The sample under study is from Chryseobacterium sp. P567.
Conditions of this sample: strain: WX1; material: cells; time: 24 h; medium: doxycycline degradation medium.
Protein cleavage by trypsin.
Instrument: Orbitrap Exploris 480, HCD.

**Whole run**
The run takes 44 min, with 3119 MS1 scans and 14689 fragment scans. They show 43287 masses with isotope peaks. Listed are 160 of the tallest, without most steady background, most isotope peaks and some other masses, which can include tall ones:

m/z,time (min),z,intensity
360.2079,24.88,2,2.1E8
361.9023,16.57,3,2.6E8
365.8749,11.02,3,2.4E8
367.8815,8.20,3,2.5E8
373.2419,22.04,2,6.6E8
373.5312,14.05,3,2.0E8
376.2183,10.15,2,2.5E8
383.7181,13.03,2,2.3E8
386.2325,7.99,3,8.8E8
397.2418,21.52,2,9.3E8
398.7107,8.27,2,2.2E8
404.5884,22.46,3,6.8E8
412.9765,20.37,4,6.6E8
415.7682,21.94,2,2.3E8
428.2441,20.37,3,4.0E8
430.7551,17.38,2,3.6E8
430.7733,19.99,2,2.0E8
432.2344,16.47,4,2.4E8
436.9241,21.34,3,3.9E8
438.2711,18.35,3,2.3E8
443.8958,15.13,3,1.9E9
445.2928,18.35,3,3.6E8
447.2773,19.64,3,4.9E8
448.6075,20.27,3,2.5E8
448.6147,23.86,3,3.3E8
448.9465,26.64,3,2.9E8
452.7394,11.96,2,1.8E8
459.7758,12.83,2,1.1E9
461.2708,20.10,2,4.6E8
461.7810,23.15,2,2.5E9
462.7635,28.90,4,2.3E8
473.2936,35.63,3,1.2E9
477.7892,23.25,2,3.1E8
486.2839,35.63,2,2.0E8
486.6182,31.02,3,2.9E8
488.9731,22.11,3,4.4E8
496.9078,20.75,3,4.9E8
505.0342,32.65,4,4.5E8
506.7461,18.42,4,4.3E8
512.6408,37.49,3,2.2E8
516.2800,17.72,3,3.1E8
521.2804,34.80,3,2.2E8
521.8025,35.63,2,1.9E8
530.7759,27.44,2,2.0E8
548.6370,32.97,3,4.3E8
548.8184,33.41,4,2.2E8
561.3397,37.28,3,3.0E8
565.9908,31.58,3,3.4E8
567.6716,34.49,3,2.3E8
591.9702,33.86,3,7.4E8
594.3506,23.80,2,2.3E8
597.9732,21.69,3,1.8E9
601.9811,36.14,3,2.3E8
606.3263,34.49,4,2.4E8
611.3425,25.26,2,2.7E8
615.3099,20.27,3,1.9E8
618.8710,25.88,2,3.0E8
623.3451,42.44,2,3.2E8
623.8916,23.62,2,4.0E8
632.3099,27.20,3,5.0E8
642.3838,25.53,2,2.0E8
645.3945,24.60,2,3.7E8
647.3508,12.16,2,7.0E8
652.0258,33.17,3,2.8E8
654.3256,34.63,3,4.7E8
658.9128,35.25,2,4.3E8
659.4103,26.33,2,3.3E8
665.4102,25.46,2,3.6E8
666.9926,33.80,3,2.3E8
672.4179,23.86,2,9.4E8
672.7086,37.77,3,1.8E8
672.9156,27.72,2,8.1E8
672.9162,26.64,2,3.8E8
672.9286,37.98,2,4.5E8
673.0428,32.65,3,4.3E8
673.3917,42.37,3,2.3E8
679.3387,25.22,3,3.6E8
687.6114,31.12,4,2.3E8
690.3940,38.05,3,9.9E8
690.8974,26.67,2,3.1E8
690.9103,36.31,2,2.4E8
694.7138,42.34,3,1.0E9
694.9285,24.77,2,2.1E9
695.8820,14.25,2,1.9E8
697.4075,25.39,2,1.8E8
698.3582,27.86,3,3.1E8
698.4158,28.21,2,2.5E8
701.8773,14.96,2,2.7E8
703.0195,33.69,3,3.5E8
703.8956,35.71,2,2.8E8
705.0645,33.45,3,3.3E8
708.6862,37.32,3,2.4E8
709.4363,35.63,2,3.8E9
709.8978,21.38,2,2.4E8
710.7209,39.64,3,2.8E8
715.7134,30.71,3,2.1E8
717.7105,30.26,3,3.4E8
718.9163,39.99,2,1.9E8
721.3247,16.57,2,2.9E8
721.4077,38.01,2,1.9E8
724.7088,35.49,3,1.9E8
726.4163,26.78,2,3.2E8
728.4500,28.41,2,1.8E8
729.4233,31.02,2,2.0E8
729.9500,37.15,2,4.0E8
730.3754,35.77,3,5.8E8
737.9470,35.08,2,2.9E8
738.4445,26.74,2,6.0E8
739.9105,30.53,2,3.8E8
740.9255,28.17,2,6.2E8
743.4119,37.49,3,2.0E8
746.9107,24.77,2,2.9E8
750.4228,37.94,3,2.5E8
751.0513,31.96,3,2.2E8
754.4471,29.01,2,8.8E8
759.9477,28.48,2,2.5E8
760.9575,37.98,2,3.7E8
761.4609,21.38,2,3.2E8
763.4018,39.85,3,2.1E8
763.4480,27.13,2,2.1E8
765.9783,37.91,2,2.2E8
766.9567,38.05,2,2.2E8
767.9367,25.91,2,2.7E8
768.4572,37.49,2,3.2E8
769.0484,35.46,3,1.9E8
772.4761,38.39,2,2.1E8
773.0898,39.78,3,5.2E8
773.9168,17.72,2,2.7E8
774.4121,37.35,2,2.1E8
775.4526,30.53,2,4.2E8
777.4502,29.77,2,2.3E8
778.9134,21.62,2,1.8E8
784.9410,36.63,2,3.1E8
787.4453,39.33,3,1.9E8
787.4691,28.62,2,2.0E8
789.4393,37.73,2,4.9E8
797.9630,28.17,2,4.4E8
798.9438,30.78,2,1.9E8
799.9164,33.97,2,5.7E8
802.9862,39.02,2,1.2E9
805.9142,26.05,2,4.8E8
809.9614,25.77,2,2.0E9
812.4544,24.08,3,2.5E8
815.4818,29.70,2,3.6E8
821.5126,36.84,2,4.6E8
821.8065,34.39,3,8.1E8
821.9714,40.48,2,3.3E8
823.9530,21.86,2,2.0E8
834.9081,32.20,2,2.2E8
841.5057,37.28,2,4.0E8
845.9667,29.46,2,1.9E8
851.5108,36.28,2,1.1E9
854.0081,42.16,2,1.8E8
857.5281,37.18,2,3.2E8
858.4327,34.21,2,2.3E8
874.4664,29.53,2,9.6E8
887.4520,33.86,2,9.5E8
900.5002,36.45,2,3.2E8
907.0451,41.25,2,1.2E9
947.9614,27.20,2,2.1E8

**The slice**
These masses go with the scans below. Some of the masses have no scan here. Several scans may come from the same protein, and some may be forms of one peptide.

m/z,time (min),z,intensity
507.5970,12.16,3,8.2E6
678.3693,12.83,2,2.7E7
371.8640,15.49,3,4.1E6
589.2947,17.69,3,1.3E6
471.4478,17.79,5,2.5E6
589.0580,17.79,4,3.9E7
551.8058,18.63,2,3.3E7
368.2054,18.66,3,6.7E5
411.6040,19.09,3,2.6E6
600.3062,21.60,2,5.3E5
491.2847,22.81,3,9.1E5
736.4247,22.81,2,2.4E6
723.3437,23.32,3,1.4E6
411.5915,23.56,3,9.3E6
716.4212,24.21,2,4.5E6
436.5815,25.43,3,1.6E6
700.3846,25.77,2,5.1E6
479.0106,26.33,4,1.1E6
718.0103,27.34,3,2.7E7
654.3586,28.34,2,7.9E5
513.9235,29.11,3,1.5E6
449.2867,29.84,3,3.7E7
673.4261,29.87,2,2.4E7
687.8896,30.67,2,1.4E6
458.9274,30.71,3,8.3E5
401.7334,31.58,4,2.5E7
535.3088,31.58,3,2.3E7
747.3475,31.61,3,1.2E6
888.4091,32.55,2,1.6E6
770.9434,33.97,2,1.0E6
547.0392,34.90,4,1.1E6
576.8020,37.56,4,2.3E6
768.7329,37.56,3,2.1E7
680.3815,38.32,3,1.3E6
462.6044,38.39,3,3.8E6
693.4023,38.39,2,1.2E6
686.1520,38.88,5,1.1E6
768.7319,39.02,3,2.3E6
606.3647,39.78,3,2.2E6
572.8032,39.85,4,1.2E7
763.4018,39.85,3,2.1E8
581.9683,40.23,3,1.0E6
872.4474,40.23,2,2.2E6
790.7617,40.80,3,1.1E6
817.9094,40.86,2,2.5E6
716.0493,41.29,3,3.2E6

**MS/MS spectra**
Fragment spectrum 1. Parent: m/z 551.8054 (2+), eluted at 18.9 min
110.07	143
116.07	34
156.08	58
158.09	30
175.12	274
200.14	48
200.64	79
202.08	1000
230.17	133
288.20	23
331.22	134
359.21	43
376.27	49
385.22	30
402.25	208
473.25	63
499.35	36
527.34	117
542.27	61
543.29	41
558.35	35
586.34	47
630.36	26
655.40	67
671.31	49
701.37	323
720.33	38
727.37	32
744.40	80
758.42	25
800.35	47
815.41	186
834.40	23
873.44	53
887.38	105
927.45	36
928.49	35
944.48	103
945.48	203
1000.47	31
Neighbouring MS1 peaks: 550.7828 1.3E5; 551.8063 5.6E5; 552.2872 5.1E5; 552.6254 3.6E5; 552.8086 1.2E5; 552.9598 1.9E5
Assigned peaks:
- 175.12: y1
- 288.20: y2
- 402.25: y3
- 630.36: y5
- 744.40: y6
- 359.21: b1
- 473.25: b2
- 586.34: b3
- 701.37: b4
- 815.41: b5
- 928.49: b6
- 158.09: y1-NH3
- 385.22: y3-NH3
- 727.37: y6-NH3
- 331.22: a1
- 558.35: a3
- 543.29: prec-NH3++
- 230.17: cleaved tag
Possible sequences: {"[+229.1629]-ENLDNIR": "strong"}
From: a variant or close relative of non-specific protein-tyrosine kinase (EU348_12755, A0A411DNQ4, Chryseobacterium indologenes)

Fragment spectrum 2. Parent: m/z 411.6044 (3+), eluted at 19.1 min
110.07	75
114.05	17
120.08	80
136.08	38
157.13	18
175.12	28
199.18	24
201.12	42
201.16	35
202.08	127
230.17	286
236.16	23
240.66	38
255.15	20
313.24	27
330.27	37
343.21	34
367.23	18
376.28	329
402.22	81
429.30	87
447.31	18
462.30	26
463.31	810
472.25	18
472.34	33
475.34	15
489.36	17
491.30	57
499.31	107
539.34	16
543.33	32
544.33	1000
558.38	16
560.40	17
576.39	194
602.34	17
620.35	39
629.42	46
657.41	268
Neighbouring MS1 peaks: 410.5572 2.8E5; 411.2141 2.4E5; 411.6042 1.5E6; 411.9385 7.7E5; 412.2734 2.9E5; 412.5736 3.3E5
Assigned peaks:
- 376.28: y1
- 463.31: y2
- 576.39: y3
- 429.30: b2
- 544.33: b3
- 657.41: b4
- 558.38: y3-H2O
- 330.27: a1
- 629.42: a4
- 201.12: int. IS
- 230.17: cleaved tag
Possible sequences: {"K[+229.1629]ADIISK[+229.1629]": "weak", "K[+229.1629]ADLLSK[+229.1629]": "very weak"}
Leucine and isoleucine cannot be told apart here.
From: non-specific protein-tyrosine kinase (EU348_12755, A0A411DNQ4, Chryseobacterium indologenes), if the peptide is right

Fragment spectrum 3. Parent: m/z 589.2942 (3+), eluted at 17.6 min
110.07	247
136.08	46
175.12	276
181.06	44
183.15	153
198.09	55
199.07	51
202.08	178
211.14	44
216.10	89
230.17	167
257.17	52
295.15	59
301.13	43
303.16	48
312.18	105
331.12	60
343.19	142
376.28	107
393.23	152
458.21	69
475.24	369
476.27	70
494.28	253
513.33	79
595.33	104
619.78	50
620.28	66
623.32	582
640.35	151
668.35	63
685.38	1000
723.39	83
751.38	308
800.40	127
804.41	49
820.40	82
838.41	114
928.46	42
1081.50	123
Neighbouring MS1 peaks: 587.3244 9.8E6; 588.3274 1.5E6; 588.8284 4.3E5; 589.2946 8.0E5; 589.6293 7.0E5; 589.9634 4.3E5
Assigned peaks:
- 175.12: y1
- 312.18: y2
- 475.24: y3
- 685.38: y5
- 343.19: y5++
- 800.40: y6
- 928.46: y7
- 393.23: b1
- 494.28: b2
- 623.32: b3
- 751.38: b4
- 838.41: b5
- 1081.50: b7
- 295.15: y2-NH3
- 458.21: y3-NH3
- 668.35: y5-NH3
- 476.27: b2-H2O
- 820.40: b5-H2O
- 595.33: a3
- 723.39: a4
- 183.15: int. PI-CO
- 198.09: int. QS-H2O
- 211.14: int. PI
- 216.10: int. QS
- 301.13: int. YH
- 331.12: int. SQD
- 110.07: immonium H
- 136.08: immonium Y
- 230.17: cleaved tag
Possible sequences: {"[+229.1629]-YTEQSQDPIYHR": "very strong"}
From: PKD domain-containing protein (EU348_11675, A0A411DN53, Chryseobacterium indologenes)

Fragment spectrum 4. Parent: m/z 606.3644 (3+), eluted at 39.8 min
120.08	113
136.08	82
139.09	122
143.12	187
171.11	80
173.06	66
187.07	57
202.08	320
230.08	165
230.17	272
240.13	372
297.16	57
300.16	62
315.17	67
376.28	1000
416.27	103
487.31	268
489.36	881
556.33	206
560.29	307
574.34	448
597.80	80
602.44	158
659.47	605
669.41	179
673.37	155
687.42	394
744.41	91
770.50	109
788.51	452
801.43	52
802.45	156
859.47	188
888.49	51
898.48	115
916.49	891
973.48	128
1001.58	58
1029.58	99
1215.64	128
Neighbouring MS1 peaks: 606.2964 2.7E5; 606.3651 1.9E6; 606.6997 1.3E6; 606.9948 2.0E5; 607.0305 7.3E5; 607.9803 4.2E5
Assigned peaks:
- 376.28: y1
- 489.36: y2
- 602.44: y3
- 659.47: y4
- 788.51: y5
- 416.27: b2
- 487.31: b3
- 574.34: b4
- 687.42: b5
- 802.45: b6
- 859.47: b7
- 916.49: b8
- 1029.58: b9
- 1215.64: b11
- 770.50: y5-H2O
- 556.33: b4-H2O
- 669.41: b5-H2O
- 898.48: b8-H2O
- 888.49: a8
- 1001.58: a9
- 143.12: int. VA-CO
- 171.11: int. VA
- 173.06: int. N[+0.9840]G
- 187.07: int. EG
- 230.08: int. N[+0.9840]GG
- 300.16: int. GIE
- 230.17: cleaved tag
Possible sequences: {"[+229.1629]-SVASIN[+0.9840]GGIEGLLK[+229.1629]": "very strong"}
From: TonB-dependent receptor (EU348_11260, A0A411DN59, Chryseobacterium indologenes)

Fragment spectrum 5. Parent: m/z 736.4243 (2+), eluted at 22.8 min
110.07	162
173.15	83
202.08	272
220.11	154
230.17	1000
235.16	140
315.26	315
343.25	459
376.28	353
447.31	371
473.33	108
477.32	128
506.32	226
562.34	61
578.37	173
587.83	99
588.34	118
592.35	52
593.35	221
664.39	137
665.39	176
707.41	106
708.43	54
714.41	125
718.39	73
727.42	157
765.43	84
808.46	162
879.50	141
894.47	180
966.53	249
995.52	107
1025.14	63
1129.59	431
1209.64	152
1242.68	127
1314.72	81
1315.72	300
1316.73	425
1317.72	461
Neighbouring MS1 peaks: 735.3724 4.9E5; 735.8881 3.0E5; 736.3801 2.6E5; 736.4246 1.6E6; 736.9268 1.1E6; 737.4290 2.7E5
Assigned peaks:
- 376.28: y1
- 477.32: y2
- 578.37: y3
- 707.41: y4
- 808.46: y5
- 879.50: y6
- 966.53: y7
- 1129.59: y8
- 343.25: b1
- 506.32: b2
- 593.35: b3
- 664.39: b4
- 765.43: b5
- 894.47: b6
- 995.52: b7
- 315.26: a1
- 727.42: prec-H2O++
- 230.17: cleaved tag
Possible sequences: {"[+229.1629]-IYSATETTK[+229.1629]": "very strong"}
From: Non-homologous end joining protein Ku (ku, A0AAJ1VJG5, Chryseobacterium gambrini)

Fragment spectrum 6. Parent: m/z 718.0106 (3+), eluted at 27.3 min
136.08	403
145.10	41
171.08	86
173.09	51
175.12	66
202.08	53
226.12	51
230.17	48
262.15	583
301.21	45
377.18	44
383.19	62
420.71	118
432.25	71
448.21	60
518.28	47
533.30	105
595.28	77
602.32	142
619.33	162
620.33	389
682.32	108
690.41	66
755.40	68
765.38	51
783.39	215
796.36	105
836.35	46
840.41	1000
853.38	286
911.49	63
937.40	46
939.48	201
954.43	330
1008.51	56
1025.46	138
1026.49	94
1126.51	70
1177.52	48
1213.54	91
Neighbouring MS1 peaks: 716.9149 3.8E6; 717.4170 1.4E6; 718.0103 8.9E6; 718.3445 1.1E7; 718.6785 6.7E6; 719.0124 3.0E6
Assigned peaks:
- 175.12: y1
- 796.36: y7
- 853.38: y8
- 954.43: y9
- 1025.46: y10
- 1126.51: y11
- 1213.54: y12
- 301.21: b1
- 432.25: b2
- 533.30: b3
- 620.33: b4
- 783.39: b5
- 840.41: b6
- 939.48: b7
- 836.35: y8-NH3
- 937.40: y9-NH3
- 602.32: b4-H2O
- 765.38: b5-H2O
- 1008.51: b8-H2O
- 755.40: a5
- 911.49: a7
- 145.10: int. TA-CO
- 173.09: int. TA
- 136.08: immonium Y
- 230.17: cleaved tag
Possible sequences: {"[+229.1629]-AMTSYGVSTATGSSFADNR": "very strong"}
From: Peptidase M23 (EU348_19870, A0A411DSK9, Chryseobacterium indologenes)

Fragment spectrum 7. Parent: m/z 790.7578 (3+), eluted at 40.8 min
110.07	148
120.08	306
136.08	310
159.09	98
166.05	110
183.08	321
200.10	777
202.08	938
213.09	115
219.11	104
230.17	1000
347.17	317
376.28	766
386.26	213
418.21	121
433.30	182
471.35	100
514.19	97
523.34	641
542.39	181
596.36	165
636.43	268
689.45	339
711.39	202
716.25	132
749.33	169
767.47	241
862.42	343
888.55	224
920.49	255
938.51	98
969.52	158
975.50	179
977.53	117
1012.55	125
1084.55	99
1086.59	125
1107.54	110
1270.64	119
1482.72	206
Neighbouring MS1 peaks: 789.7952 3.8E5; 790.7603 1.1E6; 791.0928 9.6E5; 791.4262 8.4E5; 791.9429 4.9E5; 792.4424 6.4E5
Assigned peaks:
- 376.28: y1
- 523.34: y2
- 636.43: y3
- 767.47: y4
- 969.52: y6
- 1084.55: y7
- 1270.64: y8
- 1482.72: y10
- 920.49: y11++
- 1012.55: y13++
- 200.10: b2
- 347.17: b3
- 418.21: b4
- 888.55: b6
- 183.08: b2-NH3
- 213.09: int. PD
- 219.11: int. FA
- 471.35: int. IK[+229.1629]
- 514.19: int. PDWD
- 542.39: int. AIK[+229.1629]
- 689.45: int. FAIK[+229.1629]
- 716.25: int. PDWDSD
- 120.08: immonium F
- 159.09: immonium W
- 230.17: cleaved tag
Possible sequences: {"AQFAIK[+229.1629]PDWDSDMLFK[+229.1629]": "very strong"}
From: TonB-dependent receptor (EU348_11260, A0A411DN59, Chryseobacterium indologenes)

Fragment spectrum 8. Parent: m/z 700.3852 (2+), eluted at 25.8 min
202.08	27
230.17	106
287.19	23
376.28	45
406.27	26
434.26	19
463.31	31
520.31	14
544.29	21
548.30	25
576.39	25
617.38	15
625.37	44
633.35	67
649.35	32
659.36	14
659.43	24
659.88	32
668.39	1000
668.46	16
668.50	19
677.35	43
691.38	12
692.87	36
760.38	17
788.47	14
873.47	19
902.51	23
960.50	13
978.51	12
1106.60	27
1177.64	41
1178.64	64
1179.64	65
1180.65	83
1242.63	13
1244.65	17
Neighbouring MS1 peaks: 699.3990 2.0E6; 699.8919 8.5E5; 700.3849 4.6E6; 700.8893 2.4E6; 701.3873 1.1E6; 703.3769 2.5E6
Assigned peaks:
- 376.28: y1
- 463.31: y2
- 576.39: y3
- 287.19: b1
- 434.26: b2
- 548.30: b3
- 677.35: b4
- 659.43: y4-CH4SO
- 788.47: y5-CH4SO
- 902.51: y6-CH4SO
- 760.38: b5-CH4SO
- 873.47: b6-CH4SO
- 960.50: b7-CH4SO
- 406.27: a2
- 520.31: a3
- 649.35: a4
- 668.39: prec-CH4SO++
- 691.38: prec-H2O++
- 230.17: cleaved tag
Possible sequences: {"[+229.1629]-GFNEM[+15.9949]LSK[+229.1629]": "strong"}
From: Chaperone protein ClpB (clpB, A0AAJ1R5T1, Chryseobacterium gambrini)

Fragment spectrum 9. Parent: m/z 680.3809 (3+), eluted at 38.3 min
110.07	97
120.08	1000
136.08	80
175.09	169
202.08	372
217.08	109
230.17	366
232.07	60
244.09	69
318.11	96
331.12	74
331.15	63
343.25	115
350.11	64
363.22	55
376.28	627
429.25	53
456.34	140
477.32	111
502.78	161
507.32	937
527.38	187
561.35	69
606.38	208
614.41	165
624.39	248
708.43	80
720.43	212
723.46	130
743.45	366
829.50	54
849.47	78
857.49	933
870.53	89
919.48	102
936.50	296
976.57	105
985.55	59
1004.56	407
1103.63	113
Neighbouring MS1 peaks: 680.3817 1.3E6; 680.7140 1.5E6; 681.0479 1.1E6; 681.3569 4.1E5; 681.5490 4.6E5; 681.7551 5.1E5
Assigned peaks:
- 376.28: y1
- 507.32: y2
- 606.38: y3
- 720.43: y4
- 849.47: y5
- 936.50: y6
- 343.25: b1
- 456.34: b2
- 527.38: b3
- 614.41: b4
- 743.45: b5
- 857.49: b6
- 1004.56: b7
- 1103.63: b8
- 919.48: y6-NH3
- 829.50: a6
- 976.57: a7
- 217.08: int. SE
- 244.09: int. EN
- 331.12: int. SEN
- 120.08: immonium F
- 230.17: cleaved tag
Possible sequences: {"[+229.1629]-LIASENFVSENVMK[+229.1629]": "very strong"}
From: Serine hydroxymethyltransferase (glyA, A0AAD0YTT6, Chryseobacterium indologenes)

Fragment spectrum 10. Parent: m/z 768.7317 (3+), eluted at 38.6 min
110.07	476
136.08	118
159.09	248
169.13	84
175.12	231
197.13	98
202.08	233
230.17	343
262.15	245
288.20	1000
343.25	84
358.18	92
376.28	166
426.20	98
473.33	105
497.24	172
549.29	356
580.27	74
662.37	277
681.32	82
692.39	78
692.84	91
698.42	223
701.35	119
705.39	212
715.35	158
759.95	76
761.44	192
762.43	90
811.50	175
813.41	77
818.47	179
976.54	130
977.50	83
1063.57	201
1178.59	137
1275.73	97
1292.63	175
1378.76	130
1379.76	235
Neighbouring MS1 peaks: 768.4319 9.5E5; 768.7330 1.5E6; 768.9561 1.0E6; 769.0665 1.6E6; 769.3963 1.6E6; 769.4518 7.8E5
Assigned peaks:
- 175.12: y1
- 288.20: y2
- 549.29: b3
- 662.37: b4
- 761.44: b5
- 1178.59: b10
- 1292.63: b11
- 715.35: b12++
- 698.42: y6-CH4SO
- 811.50: y7-CH4SO
- 110.07: immonium H
- 230.17: cleaved tag
Possible sequences: {"[+229.1629]-GFDIVSGGTDNHLM[+15.9949]LVDLR": "very strong"}
From: Serine hydroxymethyltransferase (glyA, A0AAD0YTT6, Chryseobacterium indologenes)

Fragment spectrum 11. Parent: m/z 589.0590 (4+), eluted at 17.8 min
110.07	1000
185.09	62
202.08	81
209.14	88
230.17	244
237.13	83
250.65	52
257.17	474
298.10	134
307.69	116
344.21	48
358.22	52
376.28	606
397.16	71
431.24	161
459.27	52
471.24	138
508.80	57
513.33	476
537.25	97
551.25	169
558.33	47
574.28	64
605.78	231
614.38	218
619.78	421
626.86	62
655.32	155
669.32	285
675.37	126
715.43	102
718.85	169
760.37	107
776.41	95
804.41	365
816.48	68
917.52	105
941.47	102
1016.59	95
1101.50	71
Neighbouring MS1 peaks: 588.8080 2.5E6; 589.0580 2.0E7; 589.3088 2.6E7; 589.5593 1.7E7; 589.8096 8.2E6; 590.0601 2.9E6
Assigned peaks:
- 376.28: y1
- 513.33: y2
- 257.17: y2++
- 614.38: y3
- 307.69: y3++
- 715.43: y4
- 358.22: y4++
- 816.48: y5
- 917.52: y6
- 459.27: y6++
- 1016.59: y7
- 508.80: y7++
- 558.33: y8++
- 626.86: y9++
- 344.21: b1
- 431.24: b2
- 675.37: b4
- 804.41: b5
- 941.47: b6
- 471.24: b6++
- 1101.50: b7
- 551.25: b7++
- 619.78: b8++
- 669.32: b9++
- 718.85: b10++
- 760.37: b11-H2O++
- 776.41: a5
- 185.09: int. SP
- 209.14: int. HV-CO
- 237.13: int. HV
- 298.10: int. HC[+57.0215]
- 397.16: int. C[+57.0215]HV
- 110.07: immonium H
- 230.17: cleaved tag
Possible sequences: {"[+229.1629]-NSPFEHC[+57.0215]HVVTTTTHK[+229.1629]": "very strong"}
From: Serine hydroxymethyltransferase (glyA, A0AAD0YTT6, Chryseobacterium indologenes)

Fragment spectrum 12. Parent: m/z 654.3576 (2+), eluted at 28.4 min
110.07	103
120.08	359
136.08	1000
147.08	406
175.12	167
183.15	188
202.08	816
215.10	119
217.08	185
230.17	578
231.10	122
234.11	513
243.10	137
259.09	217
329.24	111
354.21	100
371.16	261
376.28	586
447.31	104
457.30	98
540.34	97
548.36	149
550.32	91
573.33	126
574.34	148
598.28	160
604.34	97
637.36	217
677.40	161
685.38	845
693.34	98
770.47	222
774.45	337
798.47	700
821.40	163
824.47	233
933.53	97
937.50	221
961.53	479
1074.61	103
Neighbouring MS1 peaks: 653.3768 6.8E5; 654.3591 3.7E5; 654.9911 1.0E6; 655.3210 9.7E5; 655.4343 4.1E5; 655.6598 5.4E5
Assigned peaks:
- 147.08: y1
- 234.11: y2
- 329.24: b1
- 457.30: b2
- 685.38: b5
- 798.47: b6
- 961.53: b7
- 1074.61: b8
- 217.08: y2-NH3
- 770.47: a6
- 933.53: a7
- 136.08: immonium Y
- 230.17: cleaved tag
Possible sequences: {"[+229.1629]-VQGGNIYLSQ": "strong"}
From: Chaperone protein ClpB (clpB, A0AAJ1R5T1, Chryseobacterium gambrini)

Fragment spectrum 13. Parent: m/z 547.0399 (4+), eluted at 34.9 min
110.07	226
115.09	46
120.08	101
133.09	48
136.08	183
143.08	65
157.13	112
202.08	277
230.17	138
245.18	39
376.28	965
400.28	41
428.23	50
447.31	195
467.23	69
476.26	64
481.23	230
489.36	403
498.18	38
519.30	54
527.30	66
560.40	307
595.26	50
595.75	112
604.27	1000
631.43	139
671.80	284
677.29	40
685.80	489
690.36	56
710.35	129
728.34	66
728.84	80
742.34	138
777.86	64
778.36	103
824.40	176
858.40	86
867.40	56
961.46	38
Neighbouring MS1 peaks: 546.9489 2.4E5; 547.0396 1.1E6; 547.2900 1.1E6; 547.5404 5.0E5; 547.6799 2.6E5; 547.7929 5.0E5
Assigned peaks:
- 376.28: y1
- 489.36: y2
- 245.18: y2++
- 560.40: y3
- 631.43: y4
- 710.35: b4
- 824.40: b5
- 961.46: b6
- 481.23: b6++
- 604.27: b8++
- 685.80: b9++
- 742.34: b10++
- 777.86: b11++
- 595.26: b8-H2O++
- 595.75: b8-NH3++
- 677.29: b9-NH3++
- 115.09: int. AA-CO
- 143.08: int. AA
- 498.18: int. N[+0.9840]NHM
- 110.07: immonium H
- 136.08: immonium Y
- 230.17: cleaved tag
- 778.36: b11++ M+1
Possible sequences: {"[+229.1629]-TYTN[+0.9840]NHMDYIAAAIK[+229.1629]": "strong"}
From: Tryptophanase (EG352_14245, A0A3G5YXF0, Chryseobacterium indologenes)

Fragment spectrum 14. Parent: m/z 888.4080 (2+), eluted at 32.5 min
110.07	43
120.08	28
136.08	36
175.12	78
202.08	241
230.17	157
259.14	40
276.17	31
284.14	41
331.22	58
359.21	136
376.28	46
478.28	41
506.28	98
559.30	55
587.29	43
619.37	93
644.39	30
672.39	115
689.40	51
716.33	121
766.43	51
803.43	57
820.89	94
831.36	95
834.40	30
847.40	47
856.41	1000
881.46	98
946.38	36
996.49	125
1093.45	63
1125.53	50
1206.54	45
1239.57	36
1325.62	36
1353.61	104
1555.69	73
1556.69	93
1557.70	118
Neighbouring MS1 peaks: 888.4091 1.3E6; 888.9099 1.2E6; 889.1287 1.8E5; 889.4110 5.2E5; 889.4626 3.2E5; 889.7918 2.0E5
Assigned peaks:
- 175.12: y1
- 276.17: y2
- 359.21: b1
- 506.28: b2
- 619.37: b3
- 766.43: b4
- 881.46: b5
- 996.49: b6
- 1125.53: b7
- 1239.57: b8
- 1353.61: b9
- 259.14: y2-NH3
- 587.29: y5-CH4SO
- 716.33: y6-CH4SO
- 831.36: y7-CH4SO
- 946.38: y8-CH4SO
- 1093.45: y9-CH4SO
- 1206.54: y10-CH4SO
- 331.22: a1
- 478.28: a2
- 1325.62: a9
- 856.41: prec-CH4SO++
- 120.08: immonium F
- 230.17: cleaved tag
Possible sequences: {"[+229.1629]-EFLFDDENNM[+15.9949]TR": "very strong"}
From: Chaperone protein ClpB (clpB, A0AAJ1R5T1, Chryseobacterium gambrini)

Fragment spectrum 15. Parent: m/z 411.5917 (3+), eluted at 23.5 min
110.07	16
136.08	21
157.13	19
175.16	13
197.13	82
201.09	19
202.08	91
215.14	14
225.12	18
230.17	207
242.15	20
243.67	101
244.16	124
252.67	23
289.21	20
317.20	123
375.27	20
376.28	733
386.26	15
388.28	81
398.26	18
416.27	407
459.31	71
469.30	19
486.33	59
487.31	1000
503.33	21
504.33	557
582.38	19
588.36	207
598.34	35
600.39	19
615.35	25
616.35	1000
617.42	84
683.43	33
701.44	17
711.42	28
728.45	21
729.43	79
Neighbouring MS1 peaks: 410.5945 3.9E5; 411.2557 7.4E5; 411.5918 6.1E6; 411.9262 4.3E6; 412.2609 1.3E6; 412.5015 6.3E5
Assigned peaks:
- 376.28: y1
- 504.33: y2
- 252.67: y2++
- 617.42: y3
- 317.20: b1
- 416.27: b2
- 487.31: b3
- 616.35: b4
- 729.43: b5
- 486.33: y2-H2O
- 244.16: y2-NH3++
- 600.39: y3-NH3
- 728.45: y4-H2O
- 398.26: b2-H2O
- 469.30: b3-H2O
- 598.34: b4-H2O
- 711.42: b5-H2O
- 289.21: a1
- 388.28: a2
- 459.31: a3
- 588.36: a4
- 701.44: a5
- 201.09: int. AE
- 242.15: int. LQ
- 230.17: cleaved tag
Possible sequences: {"[+229.1629]-SVAELQK[+229.1629]": "strong"}
From: non-specific protein-tyrosine kinase (EU348_12755, A0A411DNQ4, Chryseobacterium indologenes)

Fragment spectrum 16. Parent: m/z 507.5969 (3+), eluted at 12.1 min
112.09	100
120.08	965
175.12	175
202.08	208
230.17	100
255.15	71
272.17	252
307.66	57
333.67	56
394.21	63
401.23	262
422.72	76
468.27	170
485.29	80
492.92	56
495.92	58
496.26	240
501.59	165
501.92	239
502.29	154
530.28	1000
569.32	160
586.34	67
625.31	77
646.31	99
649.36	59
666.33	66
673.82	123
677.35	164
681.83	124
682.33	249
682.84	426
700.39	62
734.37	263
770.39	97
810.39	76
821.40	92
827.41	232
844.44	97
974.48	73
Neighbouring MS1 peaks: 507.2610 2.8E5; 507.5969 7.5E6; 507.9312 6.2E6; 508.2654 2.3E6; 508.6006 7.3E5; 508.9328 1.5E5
Assigned peaks:
- 175.12: y1
- 272.17: y2
- 485.29: y4
- 586.34: y5
- 700.39: y6
- 394.21: y7++
- 844.44: y8
- 422.72: y8++
- 496.26: y9++
- 401.23: b2
- 530.28: b3
- 677.35: b4
- 734.37: b5
- 821.40: b6
- 625.31: b10++
- 255.15: y2-NH3
- 468.27: y4-NH3
- 569.32: y5-NH3
- 770.39: y7-NH3
- 827.41: y8-NH3
- 974.48: y9-NH3
- 501.59: prec-H2O+++
- 501.92: prec-NH3+++
- 112.09: immonium R-NH3
- 120.08: immonium F
- 230.17: cleaved tag
Possible sequences: {"[+229.1629]-GNEFGSNTGRPR": "very strong"}
From: Adenylosuccinate synthetase (purA, A0A411DHZ1, Chryseobacterium indologenes)

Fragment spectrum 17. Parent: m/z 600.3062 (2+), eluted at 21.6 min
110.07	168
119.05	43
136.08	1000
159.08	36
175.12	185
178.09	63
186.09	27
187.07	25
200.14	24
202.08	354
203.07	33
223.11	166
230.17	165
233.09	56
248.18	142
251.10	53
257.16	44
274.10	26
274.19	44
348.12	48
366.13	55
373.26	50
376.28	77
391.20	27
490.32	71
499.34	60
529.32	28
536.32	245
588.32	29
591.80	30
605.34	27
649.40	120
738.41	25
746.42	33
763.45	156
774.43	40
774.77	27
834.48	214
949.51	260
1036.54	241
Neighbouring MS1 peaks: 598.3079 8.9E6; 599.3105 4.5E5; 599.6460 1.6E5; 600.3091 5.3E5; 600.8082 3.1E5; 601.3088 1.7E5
Assigned peaks:
- 175.12: y1
- 274.19: y2
- 373.26: y3
- 536.32: y4
- 649.40: y5
- 763.45: y6
- 834.48: y7
- 949.51: y8
- 1036.54: y9
- 251.10: b2
- 366.13: b3
- 257.16: y2-NH3
- 746.42: y6-NH3
- 233.09: b2-H2O
- 348.12: b3-H2O
- 223.11: a2
- 159.08: int. DA-CO
- 186.09: int. AN
- 187.07: int. DA
- 203.07: int. SD
- 274.10: int. SDA
- 391.20: int. NIY
- 136.08: immonium Y
Possible sequences: {"YSDANIYVVR": "very strong"}
From: non-specific protein-tyrosine kinase (EU348_12755, A0A411DNQ4, Chryseobacterium indologenes)

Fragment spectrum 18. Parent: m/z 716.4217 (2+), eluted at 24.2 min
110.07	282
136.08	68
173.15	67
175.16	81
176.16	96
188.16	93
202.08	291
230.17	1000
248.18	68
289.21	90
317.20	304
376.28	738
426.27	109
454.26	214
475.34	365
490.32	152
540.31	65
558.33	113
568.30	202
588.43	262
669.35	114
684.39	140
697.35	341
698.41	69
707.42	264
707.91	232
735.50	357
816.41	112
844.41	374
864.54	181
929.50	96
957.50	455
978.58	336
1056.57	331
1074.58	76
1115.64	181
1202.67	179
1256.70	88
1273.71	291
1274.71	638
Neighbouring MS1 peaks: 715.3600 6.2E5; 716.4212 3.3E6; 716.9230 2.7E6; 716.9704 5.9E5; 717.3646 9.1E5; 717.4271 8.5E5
Assigned peaks:
- 376.28: y1
- 475.34: y2
- 588.43: y3
- 735.50: y4
- 864.54: y5
- 978.58: y6
- 1115.64: y7
- 558.33: y7++
- 317.20: b1
- 454.26: b2
- 568.30: b3
- 697.35: b4
- 844.41: b5
- 957.50: b6
- 1056.57: b7
- 289.21: a1
- 426.27: a2
- 540.31: a3
- 669.35: a4
- 816.41: a5
- 929.50: a6
- 707.42: prec-H2O++
- 707.91: prec-NH3++
- 110.07: immonium H
- 230.17: cleaved tag
Possible sequences: {"[+229.1629]-SHNEFLVK[+229.1629]": "very strong"}
From: non-specific protein-tyrosine kinase (EU348_12755, A0A411DNQ4, Chryseobacterium indologenes)

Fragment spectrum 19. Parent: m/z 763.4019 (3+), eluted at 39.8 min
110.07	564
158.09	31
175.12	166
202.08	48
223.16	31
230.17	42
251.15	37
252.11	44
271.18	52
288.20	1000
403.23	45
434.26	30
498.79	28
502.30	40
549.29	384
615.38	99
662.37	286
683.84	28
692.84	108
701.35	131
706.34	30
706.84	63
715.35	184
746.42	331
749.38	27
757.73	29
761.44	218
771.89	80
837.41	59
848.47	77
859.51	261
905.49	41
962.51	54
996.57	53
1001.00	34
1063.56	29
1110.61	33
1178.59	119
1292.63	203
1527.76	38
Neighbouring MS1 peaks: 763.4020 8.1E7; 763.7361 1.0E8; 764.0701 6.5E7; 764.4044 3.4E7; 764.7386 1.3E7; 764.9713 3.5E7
Relative to scan 10, this peptide measures about 15.99 Da lighter. Recurring here: scan 10's b3, b4, b5, b10, b11, b12++, y1 and y2.
Assigned peaks:
- 175.12: y1
- 288.20: y2
- 403.23: y3
- 502.30: y4
- 615.38: y5
- 746.42: y6
- 859.51: y7
- 996.57: y8
- 498.79: y8++
- 1110.61: y9
- 1527.76: y14
- 434.26: b2
- 549.29: b3
- 662.37: b4
- 761.44: b5
- 848.47: b6
- 905.49: b7
- 962.51: b8
- 1063.56: b9
- 1178.59: b10
- 1292.63: b11
- 715.35: b12++
- 771.89: b13++
- 837.41: b14++
- 1001.00: b17++
- 158.09: y1-NH3
- 271.18: y2-NH3
- 683.84: y12-NH3++
- 706.34: b12-H2O++
- 706.84: b12-NH3++
- 757.73: prec-NH3+++
- 223.16: int. HL-CO
- 251.15: int. HL
- 252.11: int. NH
- 110.07: immonium H
- 230.17: cleaved tag
Possible sequences: {"[+229.1629]-GFDIVSGGTDNHLMLVDLR": "very strong"}
From: Serine hydroxymethyltransferase (glyA, A0AAD0YTT6, Chryseobacterium indologenes)

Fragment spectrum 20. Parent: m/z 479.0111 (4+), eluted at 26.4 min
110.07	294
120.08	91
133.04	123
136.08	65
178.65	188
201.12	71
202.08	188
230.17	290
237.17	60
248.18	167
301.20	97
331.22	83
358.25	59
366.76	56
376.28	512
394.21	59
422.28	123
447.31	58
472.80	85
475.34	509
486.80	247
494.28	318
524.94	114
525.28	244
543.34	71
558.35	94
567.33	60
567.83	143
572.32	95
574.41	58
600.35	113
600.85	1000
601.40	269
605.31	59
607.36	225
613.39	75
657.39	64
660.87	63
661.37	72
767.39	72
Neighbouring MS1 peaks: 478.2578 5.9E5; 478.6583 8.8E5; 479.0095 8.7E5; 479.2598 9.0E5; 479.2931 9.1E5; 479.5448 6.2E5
Assigned peaks:
- 376.28: y1
- 475.34: y2
- 574.41: y3
- 331.22: b1
- 494.28: b2
- 607.36: b3
- 767.39: b4
- 133.04: immonium C(cam)
- 136.08: immonium Y
- 230.17: cleaved tag
Possible sequences: {"[+229.1629]-TYLC[+57.0215]NNENTVVK[+229.1629]": "very strong"}
From: PKD domain-containing protein (EU348_11675, A0A411DN53, Chryseobacterium indologenes)

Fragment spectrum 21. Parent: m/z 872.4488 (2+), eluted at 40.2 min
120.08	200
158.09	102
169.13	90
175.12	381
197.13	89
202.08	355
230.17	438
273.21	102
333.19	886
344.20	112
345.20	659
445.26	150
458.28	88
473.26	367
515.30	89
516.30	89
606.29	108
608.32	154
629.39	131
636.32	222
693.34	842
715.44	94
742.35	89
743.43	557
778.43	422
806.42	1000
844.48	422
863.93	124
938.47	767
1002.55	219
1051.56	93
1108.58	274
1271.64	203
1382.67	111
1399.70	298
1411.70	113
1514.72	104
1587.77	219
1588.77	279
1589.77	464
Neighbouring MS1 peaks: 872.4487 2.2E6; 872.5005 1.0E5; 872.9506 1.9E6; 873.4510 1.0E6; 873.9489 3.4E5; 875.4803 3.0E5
Assigned peaks:
- 175.12: y1
- 333.19: y3
- 742.35: y6
- 938.47: y8
- 1051.56: y9
- 1108.58: y10
- 1271.64: y11
- 1399.70: y12
- 345.20: b1
- 473.26: b2
- 636.32: b3
- 693.34: b4
- 806.42: b5
- 1002.55: b7
- 1411.70: b10
- 158.09: y1-NH3
- 1382.67: y12-NH3
- 445.26: a2
- 608.32: a3
- 778.43: a5
- 863.93: prec-NH3++
- 169.13: int. PV-CO
- 197.13: int. PV
- 344.20: int. PVF
- 606.29: int. PVFFD
- 120.08: immonium F
- 230.17: cleaved tag
Possible sequences: {"[+229.1629]-DQYGIPVFFDSAR": "very strong"}
From: Tryptophanase (EG352_14245, A0A3G5YXF0, Chryseobacterium indologenes)

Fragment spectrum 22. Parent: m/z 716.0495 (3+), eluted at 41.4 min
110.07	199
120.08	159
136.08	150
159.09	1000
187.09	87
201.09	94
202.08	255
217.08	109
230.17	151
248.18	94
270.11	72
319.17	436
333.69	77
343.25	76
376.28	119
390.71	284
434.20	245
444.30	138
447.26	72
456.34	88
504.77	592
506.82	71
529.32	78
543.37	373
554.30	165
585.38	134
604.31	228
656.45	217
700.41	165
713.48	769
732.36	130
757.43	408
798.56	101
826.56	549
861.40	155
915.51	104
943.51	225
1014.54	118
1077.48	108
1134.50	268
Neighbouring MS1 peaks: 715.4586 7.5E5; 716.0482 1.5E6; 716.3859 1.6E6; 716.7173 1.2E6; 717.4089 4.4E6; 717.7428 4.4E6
Assigned peaks:
- 319.17: y3
- 434.20: y4
- 604.31: y6
- 732.36: y7
- 861.40: y8
- 1077.48: y10
- 1134.50: y11
- 444.30: b2
- 543.37: b3
- 656.45: b4
- 713.48: b5
- 826.56: b6
- 798.56: a6
- 217.08: int. SE
- 159.09: immonium W
- 230.17: cleaved tag
Possible sequences: {"[+229.1629]-TIVIGLWGSEEQGLN[+0.9840]GSR": "very strong"}
From: Carboxypeptidase Q (EU348_01100, A0A411DHJ9, Chryseobacterium indologenes)

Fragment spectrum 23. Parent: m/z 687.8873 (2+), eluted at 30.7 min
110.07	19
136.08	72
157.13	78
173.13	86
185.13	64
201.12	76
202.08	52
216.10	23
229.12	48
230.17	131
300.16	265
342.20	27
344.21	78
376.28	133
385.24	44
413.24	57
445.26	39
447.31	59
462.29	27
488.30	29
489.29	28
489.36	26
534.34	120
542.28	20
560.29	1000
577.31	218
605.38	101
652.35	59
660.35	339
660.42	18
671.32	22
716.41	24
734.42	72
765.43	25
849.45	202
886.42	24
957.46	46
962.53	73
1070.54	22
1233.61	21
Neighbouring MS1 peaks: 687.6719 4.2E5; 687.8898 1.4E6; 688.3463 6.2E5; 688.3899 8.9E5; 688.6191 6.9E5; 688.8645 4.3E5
Assigned peaks:
- 376.28: y1
- 447.31: y2
- 534.34: y3
- 605.38: y4
- 734.42: y5
- 849.45: y6
- 962.53: y7
- 185.13: b2
- 300.16: b3
- 413.24: b4
- 716.41: y5-H2O
- 157.13: a2
- 385.24: a4
- 342.20: int. IDL
- 230.17: cleaved tag
Possible sequences: {"AIDLIDEASAK[+229.1629]": "very strong"}
From: Chaperone protein ClpB (clpB, A0AAJ1R5T1, Chryseobacterium gambrini)

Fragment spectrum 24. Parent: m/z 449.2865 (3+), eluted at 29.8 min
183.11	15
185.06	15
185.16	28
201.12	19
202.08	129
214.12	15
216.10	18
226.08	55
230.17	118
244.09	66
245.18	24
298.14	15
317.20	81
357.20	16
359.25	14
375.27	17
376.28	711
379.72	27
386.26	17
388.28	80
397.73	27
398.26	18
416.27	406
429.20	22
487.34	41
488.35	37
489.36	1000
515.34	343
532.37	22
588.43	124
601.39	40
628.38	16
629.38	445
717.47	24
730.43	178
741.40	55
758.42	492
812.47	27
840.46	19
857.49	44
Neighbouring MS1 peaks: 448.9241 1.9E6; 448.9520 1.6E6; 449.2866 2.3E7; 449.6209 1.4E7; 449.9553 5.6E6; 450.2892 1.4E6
Assigned peaks:
- 376.28: y1
- 489.36: y2
- 245.18: y2++
- 588.43: y3
- 717.47: y4
- 317.20: b1
- 416.27: b2
- 515.34: b3
- 629.38: b4
- 758.42: b5
- 857.49: b6
- 359.25: y1-NH3
- 398.26: b2-H2O
- 741.40: b5-NH3
- 840.46: b6-NH3
- 388.28: a2
- 487.34: a3
- 601.39: a4
- 730.43: a5
- 214.12: int. VN
- 216.10: int. NE-CO
- 226.08: int. NE-H2O
- 244.09: int. NE
- 230.17: cleaved tag
Possible sequences: {"[+229.1629]-SVVNEVIK[+229.1629]": "very strong"}
From: Chaperone protein ClpB (clpB, A0AAJ1R5T1, Chryseobacterium gambrini)

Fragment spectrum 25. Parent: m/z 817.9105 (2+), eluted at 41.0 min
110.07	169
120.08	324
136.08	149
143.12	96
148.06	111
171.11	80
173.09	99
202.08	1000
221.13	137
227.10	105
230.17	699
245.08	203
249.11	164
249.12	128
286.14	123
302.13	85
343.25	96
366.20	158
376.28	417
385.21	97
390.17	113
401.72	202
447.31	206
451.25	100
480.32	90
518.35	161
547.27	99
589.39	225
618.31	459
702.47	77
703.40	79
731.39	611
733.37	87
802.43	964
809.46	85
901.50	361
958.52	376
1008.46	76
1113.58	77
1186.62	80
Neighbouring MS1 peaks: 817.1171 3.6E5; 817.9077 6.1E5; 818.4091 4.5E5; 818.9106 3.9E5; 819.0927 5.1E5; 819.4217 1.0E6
Assigned peaks:
- 148.06: y1
- 249.11: y2
- 547.27: b3
- 618.31: b4
- 731.39: b5
- 802.43: b6
- 901.50: b7
- 958.52: b8
- 1186.62: b10
- 302.13: y3-H2O
- 703.40: a5
- 286.14: int. GLD
- 385.21: int. VGLD
- 230.17: cleaved tag
Possible sequences: {"[+229.1629]-DMAALAVGLDEATE": "very strong"}
From: Tryptophanase (EG352_14245, A0A3G5YXF0, Chryseobacterium indologenes)

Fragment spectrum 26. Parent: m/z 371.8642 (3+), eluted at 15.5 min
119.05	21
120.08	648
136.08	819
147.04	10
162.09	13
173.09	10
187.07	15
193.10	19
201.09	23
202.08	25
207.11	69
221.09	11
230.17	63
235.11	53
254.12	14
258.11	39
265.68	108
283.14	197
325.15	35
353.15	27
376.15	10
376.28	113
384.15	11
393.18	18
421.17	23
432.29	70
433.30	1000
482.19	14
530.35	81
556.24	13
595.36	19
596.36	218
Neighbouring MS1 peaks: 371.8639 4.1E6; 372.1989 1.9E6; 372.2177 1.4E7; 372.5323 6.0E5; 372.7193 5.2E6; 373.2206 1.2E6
Assigned peaks:
- 376.28: y1
- 433.30: y2
- 530.35: y3
- 265.68: y3++
- 235.11: b2
- 421.17: b4
- 207.11: a2
- 393.18: a4
- 173.09: int. AE-CO
- 187.07: int. EG
- 193.10: int. GY-CO
- 201.09: int. AE
- 221.09: int. GY
- 258.11: int. AEG
- 136.08: immonium Y
- 230.17: cleaved tag
Possible sequences: {"YAEGYPGK[+229.1629]": "very strong"}
From: Serine hydroxymethyltransferase (glyA, A0AAD0YTT6, Chryseobacterium indologenes)

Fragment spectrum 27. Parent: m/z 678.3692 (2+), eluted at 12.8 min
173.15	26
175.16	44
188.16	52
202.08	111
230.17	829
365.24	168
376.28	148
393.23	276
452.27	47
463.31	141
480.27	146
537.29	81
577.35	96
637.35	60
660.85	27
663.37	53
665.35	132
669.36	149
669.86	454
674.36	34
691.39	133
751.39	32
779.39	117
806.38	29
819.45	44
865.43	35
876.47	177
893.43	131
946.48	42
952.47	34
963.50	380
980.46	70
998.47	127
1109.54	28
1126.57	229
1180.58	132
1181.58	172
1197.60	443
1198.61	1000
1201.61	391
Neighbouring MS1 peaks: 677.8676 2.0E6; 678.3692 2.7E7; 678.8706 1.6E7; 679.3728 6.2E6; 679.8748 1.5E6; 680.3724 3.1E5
Assigned peaks:
- 376.28: y1
- 463.31: y2
- 577.35: y3
- 691.39: y4
- 819.45: y5
- 876.47: y6
- 963.50: y7
- 393.23: b1
- 480.27: b2
- 537.29: b3
- 665.35: b4
- 779.39: b5
- 893.43: b6
- 980.46: b7
- 674.36: y4-NH3
- 946.48: y7-NH3
- 365.24: a1
- 452.27: a2
- 637.35: a4
- 751.39: a5
- 865.43: a6
- 952.47: a7
- 669.36: prec-H2O++
- 669.86: prec-NH3++
- 230.17: cleaved tag
Possible sequences: {"[+229.1629]-YSGQNNSK[+229.1629]": "very strong"}
From: TonB-dependent receptor (EU348_11260, A0A411DN59, Chryseobacterium indologenes)

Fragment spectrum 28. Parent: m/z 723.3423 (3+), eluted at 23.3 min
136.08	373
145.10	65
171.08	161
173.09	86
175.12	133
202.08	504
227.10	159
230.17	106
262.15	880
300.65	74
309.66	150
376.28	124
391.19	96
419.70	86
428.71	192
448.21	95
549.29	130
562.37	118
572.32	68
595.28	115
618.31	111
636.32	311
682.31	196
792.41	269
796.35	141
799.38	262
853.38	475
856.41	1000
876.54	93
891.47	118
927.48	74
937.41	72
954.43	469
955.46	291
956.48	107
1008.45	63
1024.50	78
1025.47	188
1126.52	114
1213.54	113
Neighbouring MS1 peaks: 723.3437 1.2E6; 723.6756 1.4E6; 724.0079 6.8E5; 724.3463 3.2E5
Compared with scan 6, this peptide measures about 16.00 Da heavier. The peaks in common include that scan's y1, y7, y8, y9, y10, y11 and y12. Shifted by that mass: that scan's b3 to 549.29, b4 to 636.32, b5 to 799.38, b6 to 856.41.
Assigned peaks:
- 175.12: y1
- 796.35: y7
- 853.38: y8
- 954.43: y9
- 1025.47: y10
- 1126.52: y11
- 1213.54: y12
- 549.29: b3
- 636.32: b4
- 799.38: b5
- 856.41: b6
- 937.41: y9-NH3
- 572.32: b4-CH4SO
- 618.31: b4-H2O
- 792.41: b6-CH4SO
- 891.47: b7-CH4SO
- 1024.50: b8-H2O
- 145.10: int. TA-CO
- 173.09: int. TA
- 136.08: immonium Y
- 230.17: cleaved tag
Possible sequences: {"[+229.1629]-AM[+15.9949]TSYGVSTATGSSFADNR": "very strong"}
From: Peptidase M23 (EU348_19870, A0A411DSK9, Chryseobacterium indologenes)

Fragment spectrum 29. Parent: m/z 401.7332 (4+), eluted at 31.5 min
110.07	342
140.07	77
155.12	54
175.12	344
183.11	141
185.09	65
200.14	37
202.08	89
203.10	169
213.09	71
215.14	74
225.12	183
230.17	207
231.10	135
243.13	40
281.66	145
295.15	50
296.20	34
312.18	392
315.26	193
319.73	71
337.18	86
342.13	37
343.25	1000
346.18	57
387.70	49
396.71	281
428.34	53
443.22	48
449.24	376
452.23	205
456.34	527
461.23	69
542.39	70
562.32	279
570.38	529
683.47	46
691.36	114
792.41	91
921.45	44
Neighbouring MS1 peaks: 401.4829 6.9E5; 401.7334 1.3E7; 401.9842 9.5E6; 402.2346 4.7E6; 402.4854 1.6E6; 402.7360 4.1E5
Assigned peaks:
- 175.12: y1
- 312.18: y2
- 449.24: y3
- 225.12: y3++
- 562.32: y4
- 281.66: y4++
- 691.36: y5
- 346.18: y5++
- 792.41: y6
- 396.71: y6++
- 921.45: y7
- 461.23: y7++
- 343.25: b1
- 456.34: b2
- 570.38: b3
- 683.47: b4
- 295.15: y2-NH3
- 337.18: y5-H2O++
- 387.70: y6-H2O++
- 452.23: y7-H2O++
- 315.26: a1
- 428.34: a2
- 542.39: a3
- 203.10: int. ET-CO
- 213.09: int. ET-H2O
- 215.14: int. LE-CO
- 231.10: int. ET
- 243.13: int. LE
- 110.07: immonium H
- 230.17: cleaved tag
Possible sequences: {"[+229.1629]-LLNLETELHHR": "very strong"}
From: Chaperone protein ClpB (clpB, A0AAJ1R5T1, Chryseobacterium gambrini)

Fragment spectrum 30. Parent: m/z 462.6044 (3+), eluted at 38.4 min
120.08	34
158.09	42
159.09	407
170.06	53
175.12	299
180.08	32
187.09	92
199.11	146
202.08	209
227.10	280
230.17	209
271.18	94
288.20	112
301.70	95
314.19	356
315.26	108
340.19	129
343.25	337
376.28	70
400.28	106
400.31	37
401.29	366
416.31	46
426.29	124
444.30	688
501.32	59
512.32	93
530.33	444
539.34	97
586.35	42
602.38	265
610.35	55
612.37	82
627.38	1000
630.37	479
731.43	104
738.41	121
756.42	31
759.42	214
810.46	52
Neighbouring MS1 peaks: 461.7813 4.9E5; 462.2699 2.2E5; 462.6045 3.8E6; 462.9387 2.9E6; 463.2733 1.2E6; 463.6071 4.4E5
Assigned peaks:
- 175.12: y1
- 288.20: y2
- 401.29: y3
- 530.33: y4
- 627.38: y5
- 314.19: y5++
- 756.42: y6
- 343.25: b1
- 444.30: b2
- 630.37: b3
- 759.42: b4
- 158.09: y1-NH3
- 271.18: y2-NH3
- 512.32: y4-H2O
- 610.35: y5-NH3
- 738.41: y6-H2O
- 426.29: b2-H2O
- 612.37: b3-H2O
- 315.26: a1
- 416.31: a2
- 602.38: a3
- 731.43: a4
- 199.11: int. EP-CO
- 227.10: int. EP
- 340.19: int. PEI
- 159.09: immonium W
- 230.17: cleaved tag
Possible sequences: {"[+229.1629]-ITWEPEILR": "very strong"}
From: Tryptophanase (EG352_14245, A0A3G5YXF0, Chryseobacterium indologenes)

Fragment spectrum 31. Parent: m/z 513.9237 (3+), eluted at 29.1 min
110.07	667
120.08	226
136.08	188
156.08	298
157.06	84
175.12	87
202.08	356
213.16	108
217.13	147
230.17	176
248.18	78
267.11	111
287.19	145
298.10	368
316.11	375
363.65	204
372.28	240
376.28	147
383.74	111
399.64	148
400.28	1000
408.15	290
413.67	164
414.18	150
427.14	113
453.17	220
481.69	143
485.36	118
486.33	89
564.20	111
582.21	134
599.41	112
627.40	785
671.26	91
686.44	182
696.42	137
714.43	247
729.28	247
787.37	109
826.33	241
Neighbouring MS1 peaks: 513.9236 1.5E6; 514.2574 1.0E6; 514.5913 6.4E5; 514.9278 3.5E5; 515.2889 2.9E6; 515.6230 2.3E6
Assigned peaks:
- 156.08: y1
- 316.11: y2
- 453.17: y3
- 582.21: y4
- 729.28: y5
- 826.33: y6
- 413.67: y6++
- 287.19: b1
- 400.28: b2
- 627.40: b4
- 714.43: b5
- 298.10: y2-H2O
- 564.20: y4-H2O
- 696.42: b5-H2O
- 372.28: a2
- 485.36: a3
- 599.41: a4
- 686.44: a5
- 267.11: int. EH
- 414.18: int. FEH
- 427.14: int. EHC[+57.0215]
- 671.26: int. PFEHC[+57.0215]
- 110.07: immonium H
- 120.08: immonium F
- 230.17: cleaved tag
Possible sequences: {"[+229.1629]-GLLNSPFEHC[+57.0215]H": "very strong"}
From: Serine hydroxymethyltransferase (glyA, A0AAD0YTT6, Chryseobacterium indologenes)

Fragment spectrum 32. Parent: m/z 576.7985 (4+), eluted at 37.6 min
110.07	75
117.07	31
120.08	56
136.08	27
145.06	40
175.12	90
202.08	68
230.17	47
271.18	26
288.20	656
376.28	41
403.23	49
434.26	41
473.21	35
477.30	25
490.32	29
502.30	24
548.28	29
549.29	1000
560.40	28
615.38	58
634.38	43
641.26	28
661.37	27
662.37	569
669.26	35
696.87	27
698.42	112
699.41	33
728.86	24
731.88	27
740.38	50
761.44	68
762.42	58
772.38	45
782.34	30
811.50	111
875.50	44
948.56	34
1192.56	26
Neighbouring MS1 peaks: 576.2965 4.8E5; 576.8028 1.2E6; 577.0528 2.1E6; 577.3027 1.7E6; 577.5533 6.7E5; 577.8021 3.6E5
Same neutral mass as scan 10, in a different charge state. Shared peaks include scan 10's b3, b4, b5, y1 and y2.
Assigned peaks:
- 175.12: y1
- 288.20: y2
- 403.23: y3
- 502.30: y4
- 615.38: y5
- 762.42: y6
- 875.50: y7
- 728.86: y13++
- 772.38: y14++
- 548.28: y15+++
- 434.26: b2
- 549.29: b3
- 662.37: b4
- 761.44: b5
- 271.18: y2-NH3
- 698.42: y6-CH4SO
- 811.50: y7-CH4SO
- 948.56: y8-CH4SO
- 696.87: y13-CH4SO++
- 740.38: y14-CH4SO++
- 634.38: a4
- 117.07: int. SG-CO
- 145.06: int. SG
- 110.07: immonium H
- 120.08: immonium F
- 230.17: cleaved tag
Possible sequences: {"[+229.1629]-GFDIVSGGTDNHLM[+15.9949]LVDLR": "strong"}
From: Serine hydroxymethyltransferase (glyA, A0AAD0YTT6, Chryseobacterium indologenes)

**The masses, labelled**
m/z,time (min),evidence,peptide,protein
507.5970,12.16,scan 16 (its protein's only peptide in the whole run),[+229.1629]-GNEFGSNTGRPR,purA (rests on one peptide)
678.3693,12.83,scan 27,[+229.1629]-YSGQNNSK[+229.1629],TonB-dependent receptor (A0A411DN59)
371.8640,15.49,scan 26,YAEGYPGK[+229.1629],glyA
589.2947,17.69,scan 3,[+229.1629]-YTEQSQDPIYHR,PKD domain-containing protein (A0A411DN53)
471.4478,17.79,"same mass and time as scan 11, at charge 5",[+229.1629]-NSPFEHC[+57.0215]HVVTTTTHK[+229.1629],glyA
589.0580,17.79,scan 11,[+229.1629]-NSPFEHC[+57.0215]HVVTTTTHK[+229.1629],glyA
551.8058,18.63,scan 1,[+229.1629]-ENLDNIR,a variant or close relative of non-specific protein-tyrosine kinase (A0A411DNQ4)
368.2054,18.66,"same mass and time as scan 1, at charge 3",[+229.1629]-ENLDNIR,a variant or close relative of non-specific protein-tyrosine kinase (A0A411DNQ4)
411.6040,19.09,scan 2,K[+229.1629]ADIISK[+229.1629] (uncertain),"non-specific protein-tyrosine kinase (A0A411DNQ4), if the peptide is right"
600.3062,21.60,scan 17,YSDANIYVVR,non-specific protein-tyrosine kinase (A0A411DNQ4)
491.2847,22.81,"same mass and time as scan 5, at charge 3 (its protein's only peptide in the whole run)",[+229.1629]-IYSATETTK[+229.1629],Non-homologous end joining protein Ku (A0AAJ1VJG5) (rests on one peptide)
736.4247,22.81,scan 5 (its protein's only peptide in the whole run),[+229.1629]-IYSATETTK[+229.1629],Non-homologous end joining protein Ku (A0AAJ1VJG5) (rests on one peptide)
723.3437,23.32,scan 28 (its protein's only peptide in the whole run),[+229.1629]-AM[+15.9949]TSYGVSTATGSSFADNR,Peptidase M23 (A0A411DSK9) (rests on one peptide)
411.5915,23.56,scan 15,[+229.1629]-SVAELQK[+229.1629],non-specific protein-tyrosine kinase (A0A411DNQ4)
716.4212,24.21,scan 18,[+229.1629]-SHNEFLVK[+229.1629],non-specific protein-tyrosine kinase (A0A411DNQ4)
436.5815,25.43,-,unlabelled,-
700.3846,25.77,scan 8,[+229.1629]-GFNEM[+15.9949]LSK[+229.1629],clpB
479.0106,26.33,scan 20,[+229.1629]-TYLC[+57.0215]NNENTVVK[+229.1629],PKD domain-containing protein (A0A411DN53)
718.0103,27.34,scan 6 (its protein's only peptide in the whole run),[+229.1629]-AMTSYGVSTATGSSFADNR,Peptidase M23 (A0A411DSK9) (rests on one peptide)
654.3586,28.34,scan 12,[+229.1629]-VQGGNIYLSQ,clpB
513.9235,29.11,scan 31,[+229.1629]-GLLNSPFEHC[+57.0215]H,glyA
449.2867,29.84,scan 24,[+229.1629]-SVVNEVIK[+229.1629],clpB
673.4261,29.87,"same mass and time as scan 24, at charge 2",[+229.1629]-SVVNEVIK[+229.1629],clpB
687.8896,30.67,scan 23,AIDLIDEASAK[+229.1629],clpB
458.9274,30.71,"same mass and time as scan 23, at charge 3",AIDLIDEASAK[+229.1629],clpB
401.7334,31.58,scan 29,[+229.1629]-LLNLETELHHR,clpB
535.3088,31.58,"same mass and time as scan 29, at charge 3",[+229.1629]-LLNLETELHHR,clpB
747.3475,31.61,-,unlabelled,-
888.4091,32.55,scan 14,[+229.1629]-EFLFDDENNM[+15.9949]TR,clpB
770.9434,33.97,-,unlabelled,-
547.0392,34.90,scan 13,[+229.1629]-TYTN[+0.9840]NHMDYIAAAIK[+229.1629],Tryptophanase (A0A3G5YXF0)
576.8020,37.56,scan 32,[+229.1629]-GFDIVSGGTDNHLM[+15.9949]LVDLR,glyA
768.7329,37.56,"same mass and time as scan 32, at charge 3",[+229.1629]-GFDIVSGGTDNHLM[+15.9949]LVDLR,glyA
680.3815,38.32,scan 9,[+229.1629]-LIASENFVSENVMK[+229.1629],glyA
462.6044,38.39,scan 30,[+229.1629]-ITWEPEILR,Tryptophanase (A0A3G5YXF0)
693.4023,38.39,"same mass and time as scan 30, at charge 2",[+229.1629]-ITWEPEILR,Tryptophanase (A0A3G5YXF0)
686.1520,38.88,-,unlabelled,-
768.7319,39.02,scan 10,[+229.1629]-GFDIVSGGTDNHLM[+15.9949]LVDLR,glyA
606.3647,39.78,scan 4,[+229.1629]-SVASIN[+0.9840]GGIEGLLK[+229.1629],TonB-dependent receptor (A0A411DN59)
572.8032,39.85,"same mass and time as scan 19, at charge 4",[+229.1629]-GFDIVSGGTDNHLMLVDLR,glyA
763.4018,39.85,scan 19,[+229.1629]-GFDIVSGGTDNHLMLVDLR,glyA
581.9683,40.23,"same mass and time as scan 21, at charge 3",[+229.1629]-DQYGIPVFFDSAR,Tryptophanase (A0A3G5YXF0)
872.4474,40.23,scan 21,[+229.1629]-DQYGIPVFFDSAR,Tryptophanase (A0A3G5YXF0)
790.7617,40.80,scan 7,AQFAIK[+229.1629]PDWDSDMLFK[+229.1629],TonB-dependent receptor (A0A411DN59)
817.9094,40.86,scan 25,[+229.1629]-DMAALAVGLDEATE,Tryptophanase (A0A3G5YXF0)
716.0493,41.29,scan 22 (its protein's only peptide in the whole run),[+229.1629]-TIVIGLWGSEEQGLN[+0.9840]GSR,Carboxypeptidase Q (A0A411DHJ9) (rests on one peptide)

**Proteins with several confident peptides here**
- Scans 1, 15, 17 and 18: 4 peptides of non-specific protein-tyrosine kinase (EU348_12755, A0A411DNQ4, Chryseobacterium indologenes) or of its close relatives. Scan 2 may belong here too.
- Scans 3 and 20: 2 peptides of PKD domain-containing protein (EU348_11675, A0A411DN53, Chryseobacterium indologenes). These scans cover residues 183-194 and 245-256 of its 303 residues.
- Scans 4, 7 and 27: 3 peptides of TonB-dependent receptor (EU348_11260, A0A411DN59, Chryseobacterium indologenes). These scans cover residues 61-74, 465-480 and 555-562 of its 745 residues.
- Scans 8, 12, 14, 23, 24 and 29: 6 peptides of Chaperone protein ClpB (clpB, A0AAJ1R5T1, Chryseobacterium gambrini). These scans cover residues 74-83, 259-266, 388-398, 555-565, 616-627 and 788-795 of its 868 residues.
- Scans 9, 10, 11, 19, 26, 31 and 32: 5 peptides of Serine hydroxymethyltransferase (glyA, A0AAD0YTT6, Chryseobacterium indologenes). These scans cover residues 21-34, 44-51, 201-219 and 309-327 of its 421 residues.
- Scans 13, 21, 25 and 30: 4 peptides of Tryptophanase (EG352_14245, A0A3G5YXF0, Chryseobacterium indologenes). These scans cover residues 206-218, 299-312, 412-426 and 441-449 of its 458 residues.